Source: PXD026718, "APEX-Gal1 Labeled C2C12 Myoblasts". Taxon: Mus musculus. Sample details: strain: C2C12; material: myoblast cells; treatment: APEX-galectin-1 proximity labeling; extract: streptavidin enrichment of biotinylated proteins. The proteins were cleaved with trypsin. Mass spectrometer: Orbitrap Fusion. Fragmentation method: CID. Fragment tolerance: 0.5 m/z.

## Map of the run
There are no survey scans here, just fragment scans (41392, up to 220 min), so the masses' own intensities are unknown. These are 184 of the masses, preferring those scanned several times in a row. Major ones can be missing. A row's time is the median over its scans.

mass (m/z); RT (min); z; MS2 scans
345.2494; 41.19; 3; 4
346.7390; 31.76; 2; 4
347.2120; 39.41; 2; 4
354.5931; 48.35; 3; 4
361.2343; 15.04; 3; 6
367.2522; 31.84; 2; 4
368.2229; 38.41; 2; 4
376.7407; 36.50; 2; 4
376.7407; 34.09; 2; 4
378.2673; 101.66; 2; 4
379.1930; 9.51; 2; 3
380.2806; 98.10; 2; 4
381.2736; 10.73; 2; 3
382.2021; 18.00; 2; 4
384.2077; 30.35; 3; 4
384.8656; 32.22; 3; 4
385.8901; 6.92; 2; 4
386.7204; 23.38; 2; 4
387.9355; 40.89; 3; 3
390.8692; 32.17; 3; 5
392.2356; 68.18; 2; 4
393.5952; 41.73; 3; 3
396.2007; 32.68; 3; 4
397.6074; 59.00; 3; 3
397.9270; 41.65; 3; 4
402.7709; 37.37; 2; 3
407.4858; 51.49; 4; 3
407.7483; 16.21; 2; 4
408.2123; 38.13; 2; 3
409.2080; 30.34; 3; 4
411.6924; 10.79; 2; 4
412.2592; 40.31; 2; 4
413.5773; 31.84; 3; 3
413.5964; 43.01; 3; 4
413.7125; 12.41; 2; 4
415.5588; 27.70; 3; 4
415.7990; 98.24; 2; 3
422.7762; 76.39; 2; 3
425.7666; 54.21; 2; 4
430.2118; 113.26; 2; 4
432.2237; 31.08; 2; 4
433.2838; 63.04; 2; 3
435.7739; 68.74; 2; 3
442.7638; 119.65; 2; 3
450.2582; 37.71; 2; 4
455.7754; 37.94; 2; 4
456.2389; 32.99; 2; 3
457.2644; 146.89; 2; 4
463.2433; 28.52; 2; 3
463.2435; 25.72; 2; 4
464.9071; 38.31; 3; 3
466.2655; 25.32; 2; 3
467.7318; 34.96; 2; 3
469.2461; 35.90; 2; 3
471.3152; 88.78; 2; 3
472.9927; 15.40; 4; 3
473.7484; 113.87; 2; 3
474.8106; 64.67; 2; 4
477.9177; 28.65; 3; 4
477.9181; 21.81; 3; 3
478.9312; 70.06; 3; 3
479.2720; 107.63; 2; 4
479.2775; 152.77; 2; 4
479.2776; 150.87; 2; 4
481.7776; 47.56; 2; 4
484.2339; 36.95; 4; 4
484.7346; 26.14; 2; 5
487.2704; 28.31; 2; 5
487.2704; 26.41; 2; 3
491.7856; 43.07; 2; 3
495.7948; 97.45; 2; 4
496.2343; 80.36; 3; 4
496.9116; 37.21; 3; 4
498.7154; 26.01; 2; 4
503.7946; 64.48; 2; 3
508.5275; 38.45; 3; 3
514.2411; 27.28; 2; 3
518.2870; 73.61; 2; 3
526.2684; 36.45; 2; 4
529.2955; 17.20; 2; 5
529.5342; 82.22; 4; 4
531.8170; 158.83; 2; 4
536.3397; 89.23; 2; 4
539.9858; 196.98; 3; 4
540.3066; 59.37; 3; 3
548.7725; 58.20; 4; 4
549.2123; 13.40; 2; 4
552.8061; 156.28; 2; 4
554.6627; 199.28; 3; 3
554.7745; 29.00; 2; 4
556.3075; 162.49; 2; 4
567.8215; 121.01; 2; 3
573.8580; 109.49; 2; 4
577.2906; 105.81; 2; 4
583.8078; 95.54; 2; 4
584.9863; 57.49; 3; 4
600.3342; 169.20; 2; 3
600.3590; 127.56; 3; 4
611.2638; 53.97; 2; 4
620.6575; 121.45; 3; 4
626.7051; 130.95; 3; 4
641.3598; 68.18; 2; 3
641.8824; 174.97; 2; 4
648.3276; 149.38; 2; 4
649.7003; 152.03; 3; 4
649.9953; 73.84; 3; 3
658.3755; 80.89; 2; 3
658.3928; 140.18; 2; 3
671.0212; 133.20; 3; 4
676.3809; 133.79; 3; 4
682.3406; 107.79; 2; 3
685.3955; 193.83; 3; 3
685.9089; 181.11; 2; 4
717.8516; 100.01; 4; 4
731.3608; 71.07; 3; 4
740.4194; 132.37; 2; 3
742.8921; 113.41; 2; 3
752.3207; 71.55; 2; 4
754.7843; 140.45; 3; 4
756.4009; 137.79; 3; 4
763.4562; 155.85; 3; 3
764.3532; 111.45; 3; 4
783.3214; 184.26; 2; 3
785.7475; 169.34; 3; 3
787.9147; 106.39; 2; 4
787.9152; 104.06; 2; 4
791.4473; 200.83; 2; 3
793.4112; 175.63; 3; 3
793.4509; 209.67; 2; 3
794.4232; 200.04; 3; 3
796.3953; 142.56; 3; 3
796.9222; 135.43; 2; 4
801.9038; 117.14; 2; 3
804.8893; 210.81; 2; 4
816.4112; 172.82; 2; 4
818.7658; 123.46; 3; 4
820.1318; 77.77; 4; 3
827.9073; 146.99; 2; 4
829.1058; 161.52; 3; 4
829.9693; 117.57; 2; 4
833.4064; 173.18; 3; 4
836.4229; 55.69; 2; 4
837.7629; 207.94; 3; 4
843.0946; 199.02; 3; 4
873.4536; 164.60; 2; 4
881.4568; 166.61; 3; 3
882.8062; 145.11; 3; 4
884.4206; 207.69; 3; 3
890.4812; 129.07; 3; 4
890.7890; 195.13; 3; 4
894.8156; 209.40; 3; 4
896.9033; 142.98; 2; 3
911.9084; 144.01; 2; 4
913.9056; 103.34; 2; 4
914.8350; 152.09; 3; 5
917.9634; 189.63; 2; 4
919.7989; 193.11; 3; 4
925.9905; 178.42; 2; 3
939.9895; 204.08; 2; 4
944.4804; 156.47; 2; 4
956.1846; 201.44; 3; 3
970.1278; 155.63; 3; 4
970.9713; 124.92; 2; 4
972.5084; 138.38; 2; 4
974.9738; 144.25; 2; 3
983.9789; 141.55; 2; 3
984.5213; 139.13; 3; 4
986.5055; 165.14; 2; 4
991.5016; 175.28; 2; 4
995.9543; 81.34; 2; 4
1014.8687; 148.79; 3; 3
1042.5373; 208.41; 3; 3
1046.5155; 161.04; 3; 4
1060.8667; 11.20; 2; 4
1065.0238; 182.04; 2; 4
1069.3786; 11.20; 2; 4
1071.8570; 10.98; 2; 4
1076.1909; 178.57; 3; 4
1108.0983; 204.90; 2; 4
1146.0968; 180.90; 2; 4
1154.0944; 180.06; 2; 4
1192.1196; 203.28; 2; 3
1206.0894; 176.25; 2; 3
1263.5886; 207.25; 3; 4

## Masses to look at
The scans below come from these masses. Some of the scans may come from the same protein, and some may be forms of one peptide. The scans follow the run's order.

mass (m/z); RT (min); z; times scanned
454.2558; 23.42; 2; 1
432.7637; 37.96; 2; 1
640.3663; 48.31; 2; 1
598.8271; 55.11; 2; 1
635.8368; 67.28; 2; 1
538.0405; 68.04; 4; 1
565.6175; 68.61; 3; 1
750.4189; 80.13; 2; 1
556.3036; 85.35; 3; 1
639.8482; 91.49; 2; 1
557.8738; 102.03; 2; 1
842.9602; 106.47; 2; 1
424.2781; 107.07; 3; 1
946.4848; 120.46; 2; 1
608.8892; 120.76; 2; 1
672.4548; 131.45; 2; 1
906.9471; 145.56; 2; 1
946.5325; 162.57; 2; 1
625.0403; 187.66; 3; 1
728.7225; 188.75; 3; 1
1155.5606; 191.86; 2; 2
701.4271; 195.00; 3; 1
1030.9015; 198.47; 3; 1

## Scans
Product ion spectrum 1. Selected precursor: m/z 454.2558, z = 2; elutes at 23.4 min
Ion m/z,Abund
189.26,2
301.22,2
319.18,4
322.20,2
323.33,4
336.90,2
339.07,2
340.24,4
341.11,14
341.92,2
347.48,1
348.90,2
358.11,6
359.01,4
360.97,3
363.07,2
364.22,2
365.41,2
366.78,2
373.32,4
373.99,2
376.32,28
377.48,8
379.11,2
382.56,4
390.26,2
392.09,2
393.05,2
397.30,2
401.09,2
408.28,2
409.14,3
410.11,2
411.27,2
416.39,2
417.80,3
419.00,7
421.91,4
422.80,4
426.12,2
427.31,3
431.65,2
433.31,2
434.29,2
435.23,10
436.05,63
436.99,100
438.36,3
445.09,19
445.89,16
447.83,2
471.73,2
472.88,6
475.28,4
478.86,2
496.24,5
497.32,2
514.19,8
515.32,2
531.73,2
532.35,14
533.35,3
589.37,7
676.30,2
Labelled peaks: 301.22 (b4-H2O); 319.18 (b4); 376.32 (y1); 377.48 (y1 iso1); 433.31 (b6); 445.09 (precursor-H2O(2+)); 475.28 (y2); 514.19 (b7-H2O); 532.35 (y3 or b7); 589.37 (y4)
Peptide call: GSSSGGVK[+229.1629]
Probability: 99%
Competing matches: nothing close
Source protein: Keratin, type II cytoskeletal 1 (KRT1, P04264, Homo sapiens) (or a close relative), a common contaminant

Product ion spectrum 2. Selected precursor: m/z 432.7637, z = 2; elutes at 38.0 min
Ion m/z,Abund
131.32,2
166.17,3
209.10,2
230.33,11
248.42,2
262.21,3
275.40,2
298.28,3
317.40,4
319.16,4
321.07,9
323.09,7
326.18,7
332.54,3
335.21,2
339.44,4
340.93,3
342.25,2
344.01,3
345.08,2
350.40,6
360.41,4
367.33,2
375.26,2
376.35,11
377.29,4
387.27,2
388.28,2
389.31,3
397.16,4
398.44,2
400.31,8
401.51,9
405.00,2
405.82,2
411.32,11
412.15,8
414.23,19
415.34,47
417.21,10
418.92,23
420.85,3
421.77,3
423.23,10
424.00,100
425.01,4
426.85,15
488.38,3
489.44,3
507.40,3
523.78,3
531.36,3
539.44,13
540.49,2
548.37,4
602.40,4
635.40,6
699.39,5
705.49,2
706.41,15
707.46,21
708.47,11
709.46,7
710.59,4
Labelled peaks: none made
Peptide call: not identified

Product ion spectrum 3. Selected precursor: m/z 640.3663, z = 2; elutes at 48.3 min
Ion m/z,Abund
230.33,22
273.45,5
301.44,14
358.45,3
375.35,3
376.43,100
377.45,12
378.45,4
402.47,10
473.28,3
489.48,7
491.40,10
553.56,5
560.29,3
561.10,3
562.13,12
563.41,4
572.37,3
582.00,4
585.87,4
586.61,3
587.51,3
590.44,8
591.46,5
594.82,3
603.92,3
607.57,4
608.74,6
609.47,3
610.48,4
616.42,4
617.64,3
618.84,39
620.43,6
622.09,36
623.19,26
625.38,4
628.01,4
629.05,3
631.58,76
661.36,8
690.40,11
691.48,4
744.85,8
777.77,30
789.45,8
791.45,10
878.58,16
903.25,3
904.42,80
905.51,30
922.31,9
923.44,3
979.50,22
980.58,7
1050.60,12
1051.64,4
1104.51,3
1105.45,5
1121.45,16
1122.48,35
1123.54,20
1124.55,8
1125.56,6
Labelled peaks: 301.44 (b1); 358.45 (y1-H2O); 376.43 (y1); 377.45 (y1 iso1); 402.47 (b2); 473.28 (y2-H2O); 489.48 (b3); 491.40 (y2); 572.37 (b4-H2O); 590.44 (b4); 631.58 (precursor-H2O(2+)); 661.36 (b5); 690.40 (y4); 691.48 (y4 iso1); 789.45 (b6); 791.45 (y5); 878.58 (y6); 904.42 (b7); 905.51 (b7 iso1); 979.50 (y7); 980.58 (y7 iso1)
Peptide call: [+229.1629]-ATSTAQDK[+229.1629]
Probability: 99%
Competing matches: nothing close
Source protein: Vasorin (Vasn, Q9CZT5)

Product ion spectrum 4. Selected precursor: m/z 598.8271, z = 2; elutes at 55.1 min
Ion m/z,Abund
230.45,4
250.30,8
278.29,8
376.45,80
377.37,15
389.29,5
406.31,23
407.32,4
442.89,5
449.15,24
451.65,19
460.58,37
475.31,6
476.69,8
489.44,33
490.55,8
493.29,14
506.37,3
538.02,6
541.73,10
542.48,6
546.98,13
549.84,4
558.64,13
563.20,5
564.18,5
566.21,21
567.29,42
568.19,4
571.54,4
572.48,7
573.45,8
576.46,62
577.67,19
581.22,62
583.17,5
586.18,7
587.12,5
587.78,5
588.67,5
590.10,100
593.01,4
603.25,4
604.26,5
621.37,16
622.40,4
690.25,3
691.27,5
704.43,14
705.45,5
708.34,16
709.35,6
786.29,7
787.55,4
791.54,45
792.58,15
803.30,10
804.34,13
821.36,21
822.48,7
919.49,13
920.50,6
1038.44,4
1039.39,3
Labelled peaks: 250.30 (a2); 278.29 (b2); 376.45 (y1); 377.37 (y1 iso1); 389.29 (b3-NH3); 406.31 (b3); 407.32 (b3 iso1); 460.58 (y6(2+)); 475.31 (b4-H2O); 489.44 (y2); 490.55 (y2 iso1); 493.29 (b4); 576.46 (y3); 590.10 (precursor-H2O(2+)); 603.25 (b5-H2O); 604.26 (b5-NH3); 621.37 (b5); 622.40 (b5 iso1); 691.27 (b6-NH3); 704.43 (y4); 705.45 (y4 iso1); 708.34 (b6); 709.35 (b6 iso1); 791.54 (y5); 792.58 (y5 iso1); 804.34 (b7-NH3); 821.36 (b7); 822.48 (b7 iso1); 919.49 (y6); 920.50 (y6 iso1)
Peptide call: NYQSQSLK[+229.1629]
Probability: 99%
Competing matches: nothing close
Source protein: Toll-like receptor 2 (Tlr2, Q9QUN7)

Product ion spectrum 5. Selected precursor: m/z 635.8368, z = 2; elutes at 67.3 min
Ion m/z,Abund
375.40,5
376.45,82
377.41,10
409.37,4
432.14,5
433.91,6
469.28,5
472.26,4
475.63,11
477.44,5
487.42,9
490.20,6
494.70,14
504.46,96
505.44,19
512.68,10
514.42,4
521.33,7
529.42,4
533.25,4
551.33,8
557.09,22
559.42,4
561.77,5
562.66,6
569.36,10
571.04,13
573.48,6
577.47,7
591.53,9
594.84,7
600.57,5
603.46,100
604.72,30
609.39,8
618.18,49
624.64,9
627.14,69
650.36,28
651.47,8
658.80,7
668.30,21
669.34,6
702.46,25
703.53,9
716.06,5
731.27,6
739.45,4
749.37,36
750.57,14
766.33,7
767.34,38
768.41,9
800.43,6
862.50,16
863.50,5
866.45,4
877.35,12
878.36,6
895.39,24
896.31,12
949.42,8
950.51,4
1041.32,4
Labelled peaks: 376.45 (y1); 377.41 (y1 iso1); 487.42 (y2-NH3); 504.46 (y2); 505.44 (y2 iso1); 557.09 (y7(2+)); 569.36 (b5); 603.46 (y3); 627.14 (precursor-H2O(2+)); 650.36 (b6-H2O); 651.47 (b6-H2O iso1); 668.30 (b6); 669.34 (b6 iso1); 702.46 (y4); 703.53 (y4 iso1); 749.37 (b7-H2O); 750.57 (b7-H2O iso1); 767.34 (b7); 768.41 (b7 iso1); 862.50 (y5); 863.50 (y5 iso1); 877.35 (b8-H2O); 895.39 (b8); 896.31 (b8 iso1); 949.42 (y6); 950.51 (y6 iso1)
Peptide call: GTYSC[+57.0215]VVQK[+229.1629]
Probability: 99%
Competing matches: nothing close
Source protein: T-lymphocyte activation antigen CD80 (Cd80, Q00609)

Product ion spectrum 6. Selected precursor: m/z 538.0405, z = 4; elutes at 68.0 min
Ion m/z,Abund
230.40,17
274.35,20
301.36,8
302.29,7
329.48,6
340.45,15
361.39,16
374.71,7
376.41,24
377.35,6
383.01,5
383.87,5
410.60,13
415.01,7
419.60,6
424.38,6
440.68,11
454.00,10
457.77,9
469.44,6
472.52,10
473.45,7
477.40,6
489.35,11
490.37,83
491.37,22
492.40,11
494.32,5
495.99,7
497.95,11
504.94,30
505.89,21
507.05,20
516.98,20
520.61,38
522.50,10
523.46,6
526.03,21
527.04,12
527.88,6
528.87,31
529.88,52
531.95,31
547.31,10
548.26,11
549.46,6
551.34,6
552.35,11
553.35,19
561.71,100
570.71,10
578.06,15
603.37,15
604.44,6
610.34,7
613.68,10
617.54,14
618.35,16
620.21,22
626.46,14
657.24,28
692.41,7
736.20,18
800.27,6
Labelled peaks: 361.39 (b1); 376.41 (y1); 377.35 (y1 iso1); 489.35 (y2); 490.37 (b2); 491.37 (b2 iso1); 497.95 (b6(2+)); 504.94 (y6(2+))
Peptide call: [+229.1629]-MENYNIFNEYILK[+229.1629]
Probability: 85%
Competing matches: nothing close
Source protein: Thyrotropin-releasing hormone-degrading ectoenzyme (Trhde, Q8K093)

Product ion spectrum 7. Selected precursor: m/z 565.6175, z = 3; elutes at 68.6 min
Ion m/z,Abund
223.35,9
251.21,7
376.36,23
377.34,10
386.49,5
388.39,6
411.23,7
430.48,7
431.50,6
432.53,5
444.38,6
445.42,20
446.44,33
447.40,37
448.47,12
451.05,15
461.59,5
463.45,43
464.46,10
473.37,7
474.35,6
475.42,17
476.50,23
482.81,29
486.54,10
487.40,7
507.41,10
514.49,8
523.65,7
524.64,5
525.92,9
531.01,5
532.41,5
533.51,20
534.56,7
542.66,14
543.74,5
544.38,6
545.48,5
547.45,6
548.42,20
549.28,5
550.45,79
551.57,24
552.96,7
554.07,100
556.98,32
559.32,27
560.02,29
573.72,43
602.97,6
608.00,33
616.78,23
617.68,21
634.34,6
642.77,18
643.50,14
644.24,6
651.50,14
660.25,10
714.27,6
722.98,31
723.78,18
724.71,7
Labelled peaks: 251.21 (b2); 376.36 (y1); 411.23 (b3); 445.42 (y2-H2O); 451.05 (y6(2+)); 463.45 (y2); 464.46 (y2 iso1); 486.54 (y7(2+)); 532.41 (y3-H2O); 550.45 (y3); 551.57 (y3 iso1); 560.02 (precursor-H2O(3+)); 573.72 (b10(2+)); 616.78 (b11(2+)); 651.50 (b12-H2O(2+)); 660.25 (b12(2+)); 722.98 (y11(2+))
Peptide call: SYC[+57.0215]AEIAHNVSSK[+229.1629]
Probability: 99%
Competing matches: nothing close
Source protein: Large ribosomal subunit protein eL32 (Rpl32, P62911)

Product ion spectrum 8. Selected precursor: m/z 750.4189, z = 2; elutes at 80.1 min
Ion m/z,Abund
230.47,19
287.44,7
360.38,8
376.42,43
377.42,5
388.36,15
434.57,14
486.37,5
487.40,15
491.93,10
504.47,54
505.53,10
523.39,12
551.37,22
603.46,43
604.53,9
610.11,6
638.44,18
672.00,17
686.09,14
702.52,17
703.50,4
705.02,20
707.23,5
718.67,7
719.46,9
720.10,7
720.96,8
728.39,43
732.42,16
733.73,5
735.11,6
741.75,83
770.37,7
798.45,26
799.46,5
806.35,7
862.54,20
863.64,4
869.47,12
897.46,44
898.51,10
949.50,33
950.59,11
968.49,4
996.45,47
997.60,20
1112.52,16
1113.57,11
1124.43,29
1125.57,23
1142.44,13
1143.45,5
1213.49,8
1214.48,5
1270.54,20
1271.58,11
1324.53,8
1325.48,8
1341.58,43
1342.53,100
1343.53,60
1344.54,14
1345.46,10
Relative to scan 5, this peptide measures about 229.16 Da heavier. Shared peaks include that scan's y1, y2, y3, y4, y5 and y6. Shifted by that mass: that scan's b5 to 798.45, b6 to 897.46, b7 to 996.45, b8 to 1124.43.
Labelled peaks: 287.44 (b1); 360.38 (a2); 376.42 (y1); 377.42 (y1 iso1); 388.36 (b2); 486.37 (y2-H2O); 487.40 (y2-NH3); 504.47 (y2); 505.53 (y2 iso1); 523.39 (a3); 551.37 (b3); 603.46 (y3); 604.53 (y3 iso1); 638.44 (b4); 702.52 (y4); 703.50 (y4 iso1); 741.75 (precursor-H2O(2+)); 770.37 (a5); 798.45 (b5); 799.46 (b5 iso1); 862.54 (y5); 863.64 (y5 iso1); 869.47 (a6); 897.46 (b6); 898.51 (b6 iso1); 949.50 (y6); 950.59 (y6 iso1); 968.49 (a7); 996.45 (b7); 997.60 (b7 iso1); 1112.52 (y7); 1113.57 (y7 iso1); 1124.43 (b8); 1125.57 (b8 iso1); 1213.49 (y8); 1214.48 (y8 iso1)
Peptide call: [+229.1629]-GTYSC[+57.0215]VVQK[+229.1629]
Probability: 99%
Competing matches: nothing close
Source protein: T-lymphocyte activation antigen CD80 (Cd80, Q00609)

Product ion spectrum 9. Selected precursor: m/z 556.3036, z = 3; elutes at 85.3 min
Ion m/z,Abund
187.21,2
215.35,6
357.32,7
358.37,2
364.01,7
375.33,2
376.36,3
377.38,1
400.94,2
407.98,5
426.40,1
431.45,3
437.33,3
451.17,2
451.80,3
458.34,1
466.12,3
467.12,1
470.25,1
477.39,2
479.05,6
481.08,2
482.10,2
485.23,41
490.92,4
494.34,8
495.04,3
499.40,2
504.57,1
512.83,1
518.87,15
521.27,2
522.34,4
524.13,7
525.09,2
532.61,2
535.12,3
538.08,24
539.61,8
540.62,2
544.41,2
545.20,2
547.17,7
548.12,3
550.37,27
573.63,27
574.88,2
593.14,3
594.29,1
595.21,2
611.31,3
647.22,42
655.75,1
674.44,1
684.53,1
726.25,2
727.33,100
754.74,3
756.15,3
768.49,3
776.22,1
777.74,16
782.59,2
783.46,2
Labelled peaks: 187.21 (a2); 215.35 (b2); 357.32 (b3-H2O); 358.37 (b3-H2O iso1); 375.33 (b3); 485.23 (y11(3+)); 518.87 (y12(3+)); 522.34 (b4); 538.08 (y8(2+)); 550.37 (precursor-H2O(3+)); 573.63 (y9(2+)); 647.22 (y10(2+)); 727.33 (y11(2+)); 777.74 (y12(2+))
Peptide call: ITC[+57.0215]FASGGFPK[+229.1629]PR
Probability: 99%
Competing matches: nothing close
Source protein: T-lymphocyte activation antigen CD80 (Cd80, Q00609)

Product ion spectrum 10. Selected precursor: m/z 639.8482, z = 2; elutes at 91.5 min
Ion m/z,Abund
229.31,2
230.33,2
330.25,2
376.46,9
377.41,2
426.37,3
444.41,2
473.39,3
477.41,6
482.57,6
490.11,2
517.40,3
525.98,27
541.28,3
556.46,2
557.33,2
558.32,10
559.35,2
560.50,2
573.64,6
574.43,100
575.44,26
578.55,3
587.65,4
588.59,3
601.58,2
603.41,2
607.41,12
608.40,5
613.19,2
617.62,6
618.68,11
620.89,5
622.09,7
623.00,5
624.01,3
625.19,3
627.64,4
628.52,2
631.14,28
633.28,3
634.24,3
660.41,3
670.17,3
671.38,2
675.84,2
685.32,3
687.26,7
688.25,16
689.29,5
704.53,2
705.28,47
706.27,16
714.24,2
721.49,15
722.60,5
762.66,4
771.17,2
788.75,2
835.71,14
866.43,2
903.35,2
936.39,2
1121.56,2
Labelled peaks: 376.46 (y1); 377.41 (y1 iso1); 426.37 (b4-H2O); 444.41 (b4); 477.41 (y2); 525.98 (y7(2+)); 541.28 (b5-NH3); 558.32 (b5); 559.35 (b5 iso1); 574.43 (y3); 575.44 (y3 iso1); 631.14 (precursor-H2O(2+)); 688.25 (b6-NH3); 689.29 (b6-NH3 iso1); 705.28 (b6); 706.27 (b6 iso1); 721.49 (y4); 722.60 (y4 iso1); 835.71 (y5); 903.35 (b8)
Peptide call: DISQNFPTK[+229.1629]
Probability: 99%
Competing matches: nothing close
Source protein: UDP-glucose:glycoprotein glucosyltransferase 1 (Uggt1, Q6P5E4)

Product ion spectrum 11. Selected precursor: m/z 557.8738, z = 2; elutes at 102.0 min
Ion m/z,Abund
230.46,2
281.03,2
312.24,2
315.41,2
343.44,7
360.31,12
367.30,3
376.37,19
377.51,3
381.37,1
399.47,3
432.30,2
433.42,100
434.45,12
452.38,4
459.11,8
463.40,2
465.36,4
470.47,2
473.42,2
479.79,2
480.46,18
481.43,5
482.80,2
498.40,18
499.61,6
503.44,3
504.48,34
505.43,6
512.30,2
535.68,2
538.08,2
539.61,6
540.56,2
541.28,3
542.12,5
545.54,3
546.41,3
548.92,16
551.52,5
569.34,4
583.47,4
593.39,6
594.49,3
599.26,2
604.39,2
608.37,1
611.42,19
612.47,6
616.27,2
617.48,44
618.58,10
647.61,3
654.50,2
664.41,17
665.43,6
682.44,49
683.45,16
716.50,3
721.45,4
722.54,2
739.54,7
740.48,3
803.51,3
Labelled peaks: 376.37 (y1); 377.51 (y1 iso1); 433.42 (y2); 434.45 (y2 iso1); 459.11 (y7(2+)); 480.46 (b5-H2O); 481.43 (b5-H2O iso1); 498.40 (b5); 504.48 (y3); 505.43 (y3 iso1); 548.92 (precursor-H2O(2+)); 583.47 (a6); 593.39 (b6-H2O); 594.49 (b6-H2O iso1); 611.42 (b6); 612.47 (b6 iso1); 617.48 (y4); 618.58 (y4 iso1); 654.50 (a7); 664.41 (b7-H2O); 665.43 (b7-H2O iso1); 682.44 (b7); 683.45 (b7 iso1); 716.50 (y5); 721.45 (b8-H2O); 722.54 (b8-H2O iso1); 739.54 (b8); 740.48 (b8 iso1); 803.51 (y6)
Peptide call: VVLSVIAGK[+229.1629]
Probability: 99%
Competing matches: nothing close
Source protein: T-lymphocyte activation antigen CD80 (Cd80, Q00609)

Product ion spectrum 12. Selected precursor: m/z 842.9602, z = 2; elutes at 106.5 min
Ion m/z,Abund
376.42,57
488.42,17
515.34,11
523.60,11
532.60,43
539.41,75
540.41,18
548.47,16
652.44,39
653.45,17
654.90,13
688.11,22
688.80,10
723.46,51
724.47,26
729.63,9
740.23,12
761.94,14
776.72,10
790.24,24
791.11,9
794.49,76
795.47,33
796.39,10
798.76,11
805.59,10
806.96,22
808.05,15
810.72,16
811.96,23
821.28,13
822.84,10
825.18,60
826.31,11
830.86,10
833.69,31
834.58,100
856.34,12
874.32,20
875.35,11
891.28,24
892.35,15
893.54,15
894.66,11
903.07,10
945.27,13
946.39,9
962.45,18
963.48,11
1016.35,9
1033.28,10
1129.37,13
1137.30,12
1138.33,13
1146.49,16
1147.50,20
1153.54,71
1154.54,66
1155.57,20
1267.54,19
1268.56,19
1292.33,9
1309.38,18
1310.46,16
Labelled peaks: 376.42 (y1); 515.34 (b5-NH3); 539.41 (y2); 540.41 (y2 iso1); 652.44 (y3); 653.45 (y3 iso1); 723.46 (y4); 724.47 (y4 iso1); 794.49 (y5); 795.47 (y5 iso1); 833.69 (precursor-H2O(2+)); 874.32 (b8-NH3); 875.35 (b8-NH3 iso1); 891.28 (b8); 892.35 (b8 iso1); 962.45 (b9); 963.48 (b9 iso1); 1146.49 (b11); 1153.54 (y8); 1154.54 (y8 iso1); 1267.54 (y9)
Peptide call: STTQNPYVAALYK[+229.1629]
Probability: 99%
Competing matches: nothing close
Source protein: Phospholipid phosphatase 3 (Plpp3, Q99JY8)

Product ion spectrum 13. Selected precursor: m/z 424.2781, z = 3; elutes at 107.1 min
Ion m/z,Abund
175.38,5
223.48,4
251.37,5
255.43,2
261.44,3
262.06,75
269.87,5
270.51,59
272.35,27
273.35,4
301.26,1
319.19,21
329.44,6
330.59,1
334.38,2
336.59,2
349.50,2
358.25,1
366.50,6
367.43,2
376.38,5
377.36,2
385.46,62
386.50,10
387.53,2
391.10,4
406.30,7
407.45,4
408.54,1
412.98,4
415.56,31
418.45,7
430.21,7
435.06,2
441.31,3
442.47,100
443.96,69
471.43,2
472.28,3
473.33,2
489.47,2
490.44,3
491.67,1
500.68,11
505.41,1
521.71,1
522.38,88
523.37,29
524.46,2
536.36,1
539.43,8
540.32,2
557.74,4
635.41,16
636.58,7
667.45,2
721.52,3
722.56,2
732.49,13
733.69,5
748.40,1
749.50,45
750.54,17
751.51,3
Labelled peaks: 175.38 (y1); 262.06 (y4(2+)); 270.51 (b3(2+)); 272.35 (y2); 319.19 (b4(2+)); 329.44 (b1); 385.46 (y3); 386.50 (y3 iso1); 415.56 (y7(2+)); 442.47 (b2); 443.96 (b6(2+)); 500.68 (b7(2+)); 522.38 (y4); 523.37 (y4 iso1); 539.43 (b3); 540.32 (b3 iso1); 635.41 (y5); 732.49 (y6); 733.69 (y6 iso1); 749.50 (b5); 750.54 (b5 iso1)
Peptide call: [+229.1629]-VLPPLHLPR
Probability: 99%
Competing matches: nothing close
Source protein: Vasorin (Vasn, Q9CZT5)

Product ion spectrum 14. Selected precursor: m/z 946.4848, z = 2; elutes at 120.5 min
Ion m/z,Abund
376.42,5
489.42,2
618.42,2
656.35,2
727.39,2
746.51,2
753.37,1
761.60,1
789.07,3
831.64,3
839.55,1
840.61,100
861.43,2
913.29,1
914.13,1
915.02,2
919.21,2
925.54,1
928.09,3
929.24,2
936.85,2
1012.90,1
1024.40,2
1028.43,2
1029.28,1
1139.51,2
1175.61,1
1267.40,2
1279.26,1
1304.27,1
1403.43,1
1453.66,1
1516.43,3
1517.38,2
Labelled peaks: 376.42 (y1); 746.51 (y4); 753.37 (b6); 831.64 (y11-H2O(2+)); 840.61 (y11(2+)); 861.43 (y5); 1139.51 (y7); 1516.43 (b12); 1517.38 (b12 iso1)
Peptide call: IVPEWQDYDQEIK[+229.1629]
Probability: 99%
Competing matches: nothing close
Source protein: UDP-glucose:glycoprotein glucosyltransferase 1 (Uggt1, Q6P5E4)

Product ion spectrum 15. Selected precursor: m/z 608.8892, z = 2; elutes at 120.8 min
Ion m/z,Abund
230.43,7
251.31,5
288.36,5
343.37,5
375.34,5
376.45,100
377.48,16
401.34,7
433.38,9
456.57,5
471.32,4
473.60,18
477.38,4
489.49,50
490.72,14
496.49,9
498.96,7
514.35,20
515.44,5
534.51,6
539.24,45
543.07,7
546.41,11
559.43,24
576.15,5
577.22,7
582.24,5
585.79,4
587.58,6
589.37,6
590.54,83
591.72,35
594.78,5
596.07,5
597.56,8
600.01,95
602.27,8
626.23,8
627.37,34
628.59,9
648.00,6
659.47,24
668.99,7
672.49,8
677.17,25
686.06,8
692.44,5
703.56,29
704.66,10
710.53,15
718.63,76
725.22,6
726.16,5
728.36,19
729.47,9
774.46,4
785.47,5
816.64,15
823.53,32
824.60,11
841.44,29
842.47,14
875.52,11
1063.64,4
Labelled peaks: 288.36 (b3); 376.45 (y1); 377.48 (y1 iso1); 401.34 (b4); 471.32 (y2-H2O); 489.49 (y2); 514.35 (b5); 515.44 (b5 iso1); 590.54 (y3); 591.72 (y3 iso1); 600.01 (precursor-H2O(2+)); 627.37 (b6); 703.56 (y4); 704.66 (y4 iso1); 710.53 (b7-H2O); 728.36 (b7); 729.47 (b7 iso1); 816.64 (y5); 823.53 (b8-H2O); 824.60 (b8-H2O iso1); 841.44 (b8); 842.47 (b8 iso1)
Peptide call: TGEILLTLK[+229.1629]
Probability: 99%
Competing matches: nothing close
Source protein: Toll-like receptor 2 (Tlr2, Q9QUN7)

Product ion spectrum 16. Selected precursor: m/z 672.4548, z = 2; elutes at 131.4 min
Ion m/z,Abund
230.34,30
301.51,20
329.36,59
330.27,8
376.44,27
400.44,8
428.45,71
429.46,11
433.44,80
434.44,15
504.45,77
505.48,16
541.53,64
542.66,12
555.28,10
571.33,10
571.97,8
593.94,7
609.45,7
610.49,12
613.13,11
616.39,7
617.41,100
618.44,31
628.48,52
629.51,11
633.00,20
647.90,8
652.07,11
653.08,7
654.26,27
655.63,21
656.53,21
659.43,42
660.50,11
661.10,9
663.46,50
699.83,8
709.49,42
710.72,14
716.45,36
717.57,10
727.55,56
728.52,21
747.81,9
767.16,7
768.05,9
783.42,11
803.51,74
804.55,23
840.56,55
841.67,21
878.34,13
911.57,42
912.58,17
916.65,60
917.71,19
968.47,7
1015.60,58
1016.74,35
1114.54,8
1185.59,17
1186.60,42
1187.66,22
Relative to scan 11, the neutral mass is about 229.16 Da heavier. Recurring here: that scan's y1, y2, y3, y4, y5 and y6. Moved by the same mass: that scan's b5 to 727.55, b6 to 840.56, b7 to 911.57, b8 to 968.47.
Labelled peaks: 329.36 (b1); 376.44 (y1); 400.44 (a2); 428.45 (b2); 429.46 (b2 iso1); 433.44 (y2); 434.44 (y2 iso1); 504.45 (y3); 505.48 (y3 iso1); 541.53 (b3); 542.66 (b3 iso1); 610.49 (b4-H2O); 617.41 (y4); 618.44 (y4 iso1); 628.48 (b4); 629.51 (b4 iso1); 663.46 (precursor-H2O(2+)); 709.49 (b5-H2O); 716.45 (y5); 717.57 (y5 iso1); 727.55 (b5); 728.52 (b5 iso1); 803.51 (y6); 804.55 (y6 iso1); 840.56 (b6); 841.67 (b6 iso1); 911.57 (b7); 912.58 (b7 iso1); 916.65 (y7); 917.71 (y7 iso1); 968.47 (b8); 1015.60 (y8); 1016.74 (y8 iso1)
Peptide call: [+229.1629]-VVLSVIAGK[+229.1629]
Probability: 99%
Competing matches: nothing close
Source protein: T-lymphocyte activation antigen CD80 (Cd80, Q00609)

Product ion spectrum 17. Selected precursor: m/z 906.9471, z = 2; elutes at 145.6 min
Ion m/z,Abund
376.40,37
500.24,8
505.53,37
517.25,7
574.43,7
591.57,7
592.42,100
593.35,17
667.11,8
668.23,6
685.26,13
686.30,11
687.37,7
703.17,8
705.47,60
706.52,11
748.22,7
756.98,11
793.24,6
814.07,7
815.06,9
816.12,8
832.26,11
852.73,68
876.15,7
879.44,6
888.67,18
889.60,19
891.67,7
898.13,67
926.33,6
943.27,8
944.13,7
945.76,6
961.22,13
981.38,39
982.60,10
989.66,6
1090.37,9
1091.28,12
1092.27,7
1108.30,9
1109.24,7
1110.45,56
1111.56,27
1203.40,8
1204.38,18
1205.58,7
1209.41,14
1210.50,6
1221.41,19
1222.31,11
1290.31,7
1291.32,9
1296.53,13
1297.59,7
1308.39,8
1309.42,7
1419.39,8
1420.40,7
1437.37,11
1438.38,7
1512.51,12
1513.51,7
Labelled peaks: 376.40 (y1); 500.24 (b4-NH3); 505.53 (y2); 517.25 (b4); 592.42 (y3); 593.35 (y3 iso1); 685.26 (b6-H2O); 703.17 (b6); 705.47 (y4); 706.52 (y4 iso1); 756.98 (y11(2+)); 815.06 (b7-NH3); 832.26 (b7); 898.13 (precursor-H2O(2+)); 943.27 (b8-H2O); 961.22 (b8); 981.38 (y6); 1090.37 (b9-H2O); 1091.28 (b9-NH3); 1092.27 (b9-NH3 iso1); 1108.30 (b9); 1109.24 (b9 iso1); 1110.45 (y7); 1111.56 (y7 iso1); 1203.40 (b10-H2O); 1204.38 (b10-NH3); 1205.58 (b10-NH3 iso1); 1209.41 (y8); 1210.50 (y8 iso1); 1221.41 (b10); 1222.31 (b10 iso1); 1290.31 (b11-H2O); 1291.32 (b11-NH3); 1296.53 (y9); 1297.59 (y9 iso1); 1308.39 (b11); 1309.42 (b11 iso1); 1419.39 (b12-H2O); 1437.37 (b12); 1438.38 (b12 iso1); 1512.51 (y11); 1513.51 (y11 iso1)
Peptide call: WNTDSVEEFLSEK[+229.1629]
Probability: 99%
Competing matches: nothing close
Source protein: Selenoprotein F (Selenof, Q9ERR7)

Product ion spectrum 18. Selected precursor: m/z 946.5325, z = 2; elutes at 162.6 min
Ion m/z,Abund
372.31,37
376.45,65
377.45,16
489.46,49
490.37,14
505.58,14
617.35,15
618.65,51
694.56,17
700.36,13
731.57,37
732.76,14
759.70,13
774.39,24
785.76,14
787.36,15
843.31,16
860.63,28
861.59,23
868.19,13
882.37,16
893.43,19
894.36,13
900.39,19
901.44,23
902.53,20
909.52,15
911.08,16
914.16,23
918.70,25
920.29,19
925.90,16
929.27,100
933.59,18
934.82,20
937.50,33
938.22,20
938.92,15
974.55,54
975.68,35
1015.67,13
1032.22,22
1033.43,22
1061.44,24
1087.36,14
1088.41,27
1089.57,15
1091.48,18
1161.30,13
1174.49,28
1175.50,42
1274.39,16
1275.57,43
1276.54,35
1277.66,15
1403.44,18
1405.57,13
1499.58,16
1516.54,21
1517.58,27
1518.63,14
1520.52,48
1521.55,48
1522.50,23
Labelled peaks: 376.45 (y1); 377.45 (y1 iso1); 489.46 (y2); 490.37 (y2 iso1); 617.35 (b6); 618.65 (y3); 700.36 (b7-H2O); 731.57 (y4); 732.76 (y4 iso1); 787.36 (b8-H2O); 860.63 (y5); 918.70 (b9); 937.50 (precursor-H2O(2+)); 974.55 (y6); 975.68 (y6 iso1); 1015.67 (b10-NH3); 1275.57 (y9); 1276.54 (y9 iso1)
Peptide call: IDFAGLTSLNELEIK[+229.1629]
Probability: 99%
Competing matches: nothing close
Source protein: Toll-like receptor 2 (Tlr2, Q9QUN7)

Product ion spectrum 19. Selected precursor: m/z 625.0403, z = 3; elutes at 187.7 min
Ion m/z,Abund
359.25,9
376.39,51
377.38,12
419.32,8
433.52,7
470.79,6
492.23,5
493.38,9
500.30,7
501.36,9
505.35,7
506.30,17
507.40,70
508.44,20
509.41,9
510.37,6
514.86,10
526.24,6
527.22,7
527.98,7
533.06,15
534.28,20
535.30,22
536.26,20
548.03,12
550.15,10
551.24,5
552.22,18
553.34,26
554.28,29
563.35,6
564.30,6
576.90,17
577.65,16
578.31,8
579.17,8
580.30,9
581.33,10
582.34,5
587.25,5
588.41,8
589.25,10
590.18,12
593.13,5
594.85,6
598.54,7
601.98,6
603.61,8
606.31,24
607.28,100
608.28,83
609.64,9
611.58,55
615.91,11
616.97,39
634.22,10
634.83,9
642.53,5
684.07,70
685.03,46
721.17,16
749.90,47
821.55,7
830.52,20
Labelled peaks: 376.39 (y1); 377.38 (y1 iso1); 507.40 (y2); 508.44 (y2 iso1); 514.86 (y7(2+)); 606.31 (y3); 684.07 (b13(2+)); 749.90 (b14(2+))
Peptide call: TLPDASLFPVLLVMK[+229.1629]
Probability: 50%
Competing matches: nothing close
Source protein: Toll-like receptor 2 (Tlr2, Q9QUN7), if the peptide is right

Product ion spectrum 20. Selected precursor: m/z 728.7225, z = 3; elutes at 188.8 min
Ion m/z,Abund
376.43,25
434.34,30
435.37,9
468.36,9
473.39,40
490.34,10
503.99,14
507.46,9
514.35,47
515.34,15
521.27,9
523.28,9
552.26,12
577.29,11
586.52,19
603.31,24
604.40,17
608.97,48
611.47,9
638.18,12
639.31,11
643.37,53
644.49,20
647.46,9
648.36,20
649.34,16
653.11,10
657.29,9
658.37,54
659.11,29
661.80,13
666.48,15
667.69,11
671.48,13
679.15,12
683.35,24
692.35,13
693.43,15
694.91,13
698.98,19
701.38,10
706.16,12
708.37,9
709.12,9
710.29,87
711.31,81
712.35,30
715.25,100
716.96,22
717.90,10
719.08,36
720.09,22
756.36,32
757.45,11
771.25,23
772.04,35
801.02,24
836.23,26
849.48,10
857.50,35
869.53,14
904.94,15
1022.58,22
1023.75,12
Labelled peaks: 514.35 (y4); 515.34 (y4 iso1); 552.26 (b10(2+)); 608.97 (b11(2+)); 643.37 (y5); 644.49 (y5 iso1); 658.37 (b12(2+)); 715.25 (b13(2+) or b6-H2O); 756.36 (y6); 757.45 (y6 iso1); 836.23 (b15(2+)); 869.53 (y7); 904.94 (y16(2+))
Peptide call: LFDENNDAAILVLLEPIER
Probability: 75%
Competing matches: nothing close
Source protein: Toll-like receptor 2 (Tlr2, Q9QUN7), if the peptide is right

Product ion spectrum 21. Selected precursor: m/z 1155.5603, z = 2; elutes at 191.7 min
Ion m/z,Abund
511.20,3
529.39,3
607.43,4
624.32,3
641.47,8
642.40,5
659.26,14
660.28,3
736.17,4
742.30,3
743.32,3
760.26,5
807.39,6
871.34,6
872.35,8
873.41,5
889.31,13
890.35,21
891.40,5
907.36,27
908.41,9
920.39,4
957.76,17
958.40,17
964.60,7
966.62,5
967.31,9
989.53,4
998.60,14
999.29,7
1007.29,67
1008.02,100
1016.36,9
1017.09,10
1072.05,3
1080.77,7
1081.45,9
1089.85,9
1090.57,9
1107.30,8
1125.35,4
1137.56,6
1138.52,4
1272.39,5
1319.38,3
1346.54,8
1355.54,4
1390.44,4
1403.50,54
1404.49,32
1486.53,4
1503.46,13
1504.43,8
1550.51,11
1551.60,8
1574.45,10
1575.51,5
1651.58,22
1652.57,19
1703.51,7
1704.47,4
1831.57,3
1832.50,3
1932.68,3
Labelled peaks: 659.26 (b6); 660.28 (b6 iso1); 736.17 (y6); 742.30 (b7-H2O); 760.26 (b7); 807.39 (y7); 889.31 (b8-H2O); 890.35 (b8-NH3); 891.40 (b8-NH3 iso1); 907.36 (b8); 908.41 (b8 iso1); 920.39 (y8); 1319.38 (b12); 1346.54 (y12); 1390.44 (b13); 1403.50 (y13); 1404.49 (y13 iso1); 1486.53 (b14-NH3); 1503.46 (b14); 1504.43 (b14 iso1); 1550.51 (y14); 1551.60 (y14 iso1); 1574.45 (b15); 1575.51 (b15 iso1); 1651.58 (y15); 1652.57 (y15 iso1); 1703.51 (b16); 1704.47 (b16 iso1); 1831.57 (b17); 1832.50 (b17 iso1); 1932.68 (b18)
Peptide call: ETNNSLTFGPEEALAEQTVFL
Probability: 99%
Competing matches: nothing close
Source protein: T-lymphocyte activation antigen CD80 (Cd80, Q00609)

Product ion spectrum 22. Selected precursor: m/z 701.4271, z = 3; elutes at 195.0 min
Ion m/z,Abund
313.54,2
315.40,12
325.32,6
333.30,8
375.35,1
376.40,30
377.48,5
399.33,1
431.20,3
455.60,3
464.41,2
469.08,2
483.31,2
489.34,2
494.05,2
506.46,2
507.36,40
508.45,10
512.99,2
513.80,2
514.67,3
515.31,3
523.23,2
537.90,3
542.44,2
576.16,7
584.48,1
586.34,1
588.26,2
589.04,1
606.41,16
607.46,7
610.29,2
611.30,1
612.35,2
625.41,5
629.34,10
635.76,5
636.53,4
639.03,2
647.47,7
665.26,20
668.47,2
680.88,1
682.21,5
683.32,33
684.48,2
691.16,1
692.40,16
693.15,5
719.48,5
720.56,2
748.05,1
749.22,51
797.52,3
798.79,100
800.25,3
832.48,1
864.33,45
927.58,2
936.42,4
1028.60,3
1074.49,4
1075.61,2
Labelled peaks: 376.40 (y1); 377.48 (y1 iso1); 464.41 (b7(2+)); 489.34 (y2-H2O); 507.36 (y2); 508.45 (y2 iso1); 537.90 (b8(2+)); 606.41 (y3); 607.46 (y3 iso1); 683.32 (b11-H2O(2+)); 692.40 (b11(2+)); 719.48 (y4); 720.56 (y4 iso1); 749.22 (b12(2+)); 798.79 (b13(2+)); 864.33 (b14(2+)); 927.58 (b7); 1028.60 (y7); 1074.49 (b8); 1075.61 (b8 iso1)
Peptide call: [+229.1629]-TLPDASLFPVLLVMK[+229.1629]
Probability: 99%
Competing matches: nothing close
Source protein: Toll-like receptor 2 (Tlr2, Q9QUN7)

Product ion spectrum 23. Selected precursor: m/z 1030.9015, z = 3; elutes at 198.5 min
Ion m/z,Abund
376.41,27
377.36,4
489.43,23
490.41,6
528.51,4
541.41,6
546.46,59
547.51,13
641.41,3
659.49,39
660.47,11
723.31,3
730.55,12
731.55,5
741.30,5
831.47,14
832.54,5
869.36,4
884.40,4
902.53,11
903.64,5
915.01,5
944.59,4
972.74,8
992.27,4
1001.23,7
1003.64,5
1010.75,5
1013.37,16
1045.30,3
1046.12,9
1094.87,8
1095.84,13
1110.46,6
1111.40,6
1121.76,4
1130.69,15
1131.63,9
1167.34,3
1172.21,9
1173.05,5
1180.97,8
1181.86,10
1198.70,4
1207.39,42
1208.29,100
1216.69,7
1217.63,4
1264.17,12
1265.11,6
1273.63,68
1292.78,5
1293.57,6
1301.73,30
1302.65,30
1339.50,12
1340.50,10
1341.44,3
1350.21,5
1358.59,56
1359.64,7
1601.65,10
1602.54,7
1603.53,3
Labelled peaks: 376.41 (y1); 377.36 (y1 iso1); 489.43 (y2); 490.41 (y2 iso1); 541.41 (b6); 546.46 (y3); 547.51 (y3 iso1); 641.41 (y4-H2O); 659.49 (y4); 660.47 (y4 iso1); 723.31 (b8-H2O); 730.55 (y5); 731.55 (y5 iso1); 741.30 (b8); 831.47 (y6); 832.54 (y6 iso1); 869.36 (b9); 902.53 (y7); 903.64 (y7 iso1); 972.74 (b20-H2O(2+)); 1110.46 (b11); 1121.76 (b24-H2O(2+)); 1130.69 (b24(2+)); 1172.21 (b25-H2O(2+)); 1264.17 (b27-H2O(2+)); 1273.63 (b27(2+)); 1292.78 (b28-H2O(2+)); 1301.73 (b28(2+)); 1339.50 (b14); 1340.50 (b14 iso1); 1358.59 (b29(2+)); 1601.65 (b16); 1602.54 (b16 iso1)
Peptide call: SGDAPITVQQLGTAYVSATTGAVATALGLK[+229.1629]
Probability: 99%
Competing matches: nothing close
Source protein: Sideroflexin-3 (Sfxn3, Q91V61)

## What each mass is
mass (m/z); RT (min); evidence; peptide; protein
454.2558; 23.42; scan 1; GSSSGGVK[+229.1629]; KRT1 of Homo sapiens (or a close relative), a contaminant
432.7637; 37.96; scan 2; unlabelled; -
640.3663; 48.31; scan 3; [+229.1629]-ATSTAQDK[+229.1629]; Vasn
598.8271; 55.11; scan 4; NYQSQSLK[+229.1629]; Tlr2
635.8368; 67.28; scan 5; GTYSC[+57.0215]VVQK[+229.1629]; Cd80
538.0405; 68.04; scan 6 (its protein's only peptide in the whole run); [+229.1629]-MENYNIFNEYILK[+229.1629]; Trhde (rests on one peptide)
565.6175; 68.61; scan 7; SYC[+57.0215]AEIAHNVSSK[+229.1629]; Rpl32
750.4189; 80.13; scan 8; [+229.1629]-GTYSC[+57.0215]VVQK[+229.1629]; Cd80
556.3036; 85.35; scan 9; ITC[+57.0215]FASGGFPK[+229.1629]PR; Cd80
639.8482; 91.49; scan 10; DISQNFPTK[+229.1629]; Uggt1
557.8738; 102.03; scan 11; VVLSVIAGK[+229.1629]; Cd80
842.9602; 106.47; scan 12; STTQNPYVAALYK[+229.1629]; Plpp3
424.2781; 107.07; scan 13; [+229.1629]-VLPPLHLPR; Vasn
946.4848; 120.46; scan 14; IVPEWQDYDQEIK[+229.1629]; Uggt1
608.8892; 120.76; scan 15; TGEILLTLK[+229.1629]; Tlr2
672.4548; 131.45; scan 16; [+229.1629]-VVLSVIAGK[+229.1629]; Cd80
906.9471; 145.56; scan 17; WNTDSVEEFLSEK[+229.1629]; Selenof
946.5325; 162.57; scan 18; IDFAGLTSLNELEIK[+229.1629]; Tlr2
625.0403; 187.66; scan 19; TLPDASLFPVLLVMK[+229.1629] (only a guess); Tlr2, if the peptide is right
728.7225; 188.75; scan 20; LFDENNDAAILVLLEPIER (uncertain); Tlr2, if the peptide is right
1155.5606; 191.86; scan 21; ETNNSLTFGPEEALAEQTVFL; Cd80
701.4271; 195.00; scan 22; [+229.1629]-TLPDASLFPVLLVMK[+229.1629]; Tlr2
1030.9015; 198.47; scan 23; SGDAPITVQQLGTAYVSATTGAVATALGLK[+229.1629]; Sfxn3

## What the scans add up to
- Scans 3 and 13: 2 peptides of Vasorin (Vasn, Q9CZT5). These scans cover residues 163-171 and 605-612 of its 673 residues.
- Scans 4, 15, 18 and 22: 4 peptides of Toll-like receptor 2 (Tlr2, Q9QUN7). These scans cover residues 168-182, 188-195, 405-413 and 491-505 of its 784 residues. Scans 19 and 20 may belong here too.
- Scans 5, 8, 9, 11, 16 and 21: 4 peptides of T-lymphocyte activation antigen CD80 (Cd80, Q00609). These scans cover residues 76-84, 115-123, 163-175 and 286-306 of its 306 residues.
- Scans 10 and 14: 2 peptides of UDP-glucose:glycoprotein glucosyltransferase 1 (Uggt1, Q6P5E4). These scans cover residues 348-356 and 1509-1521 of its 1551 residues.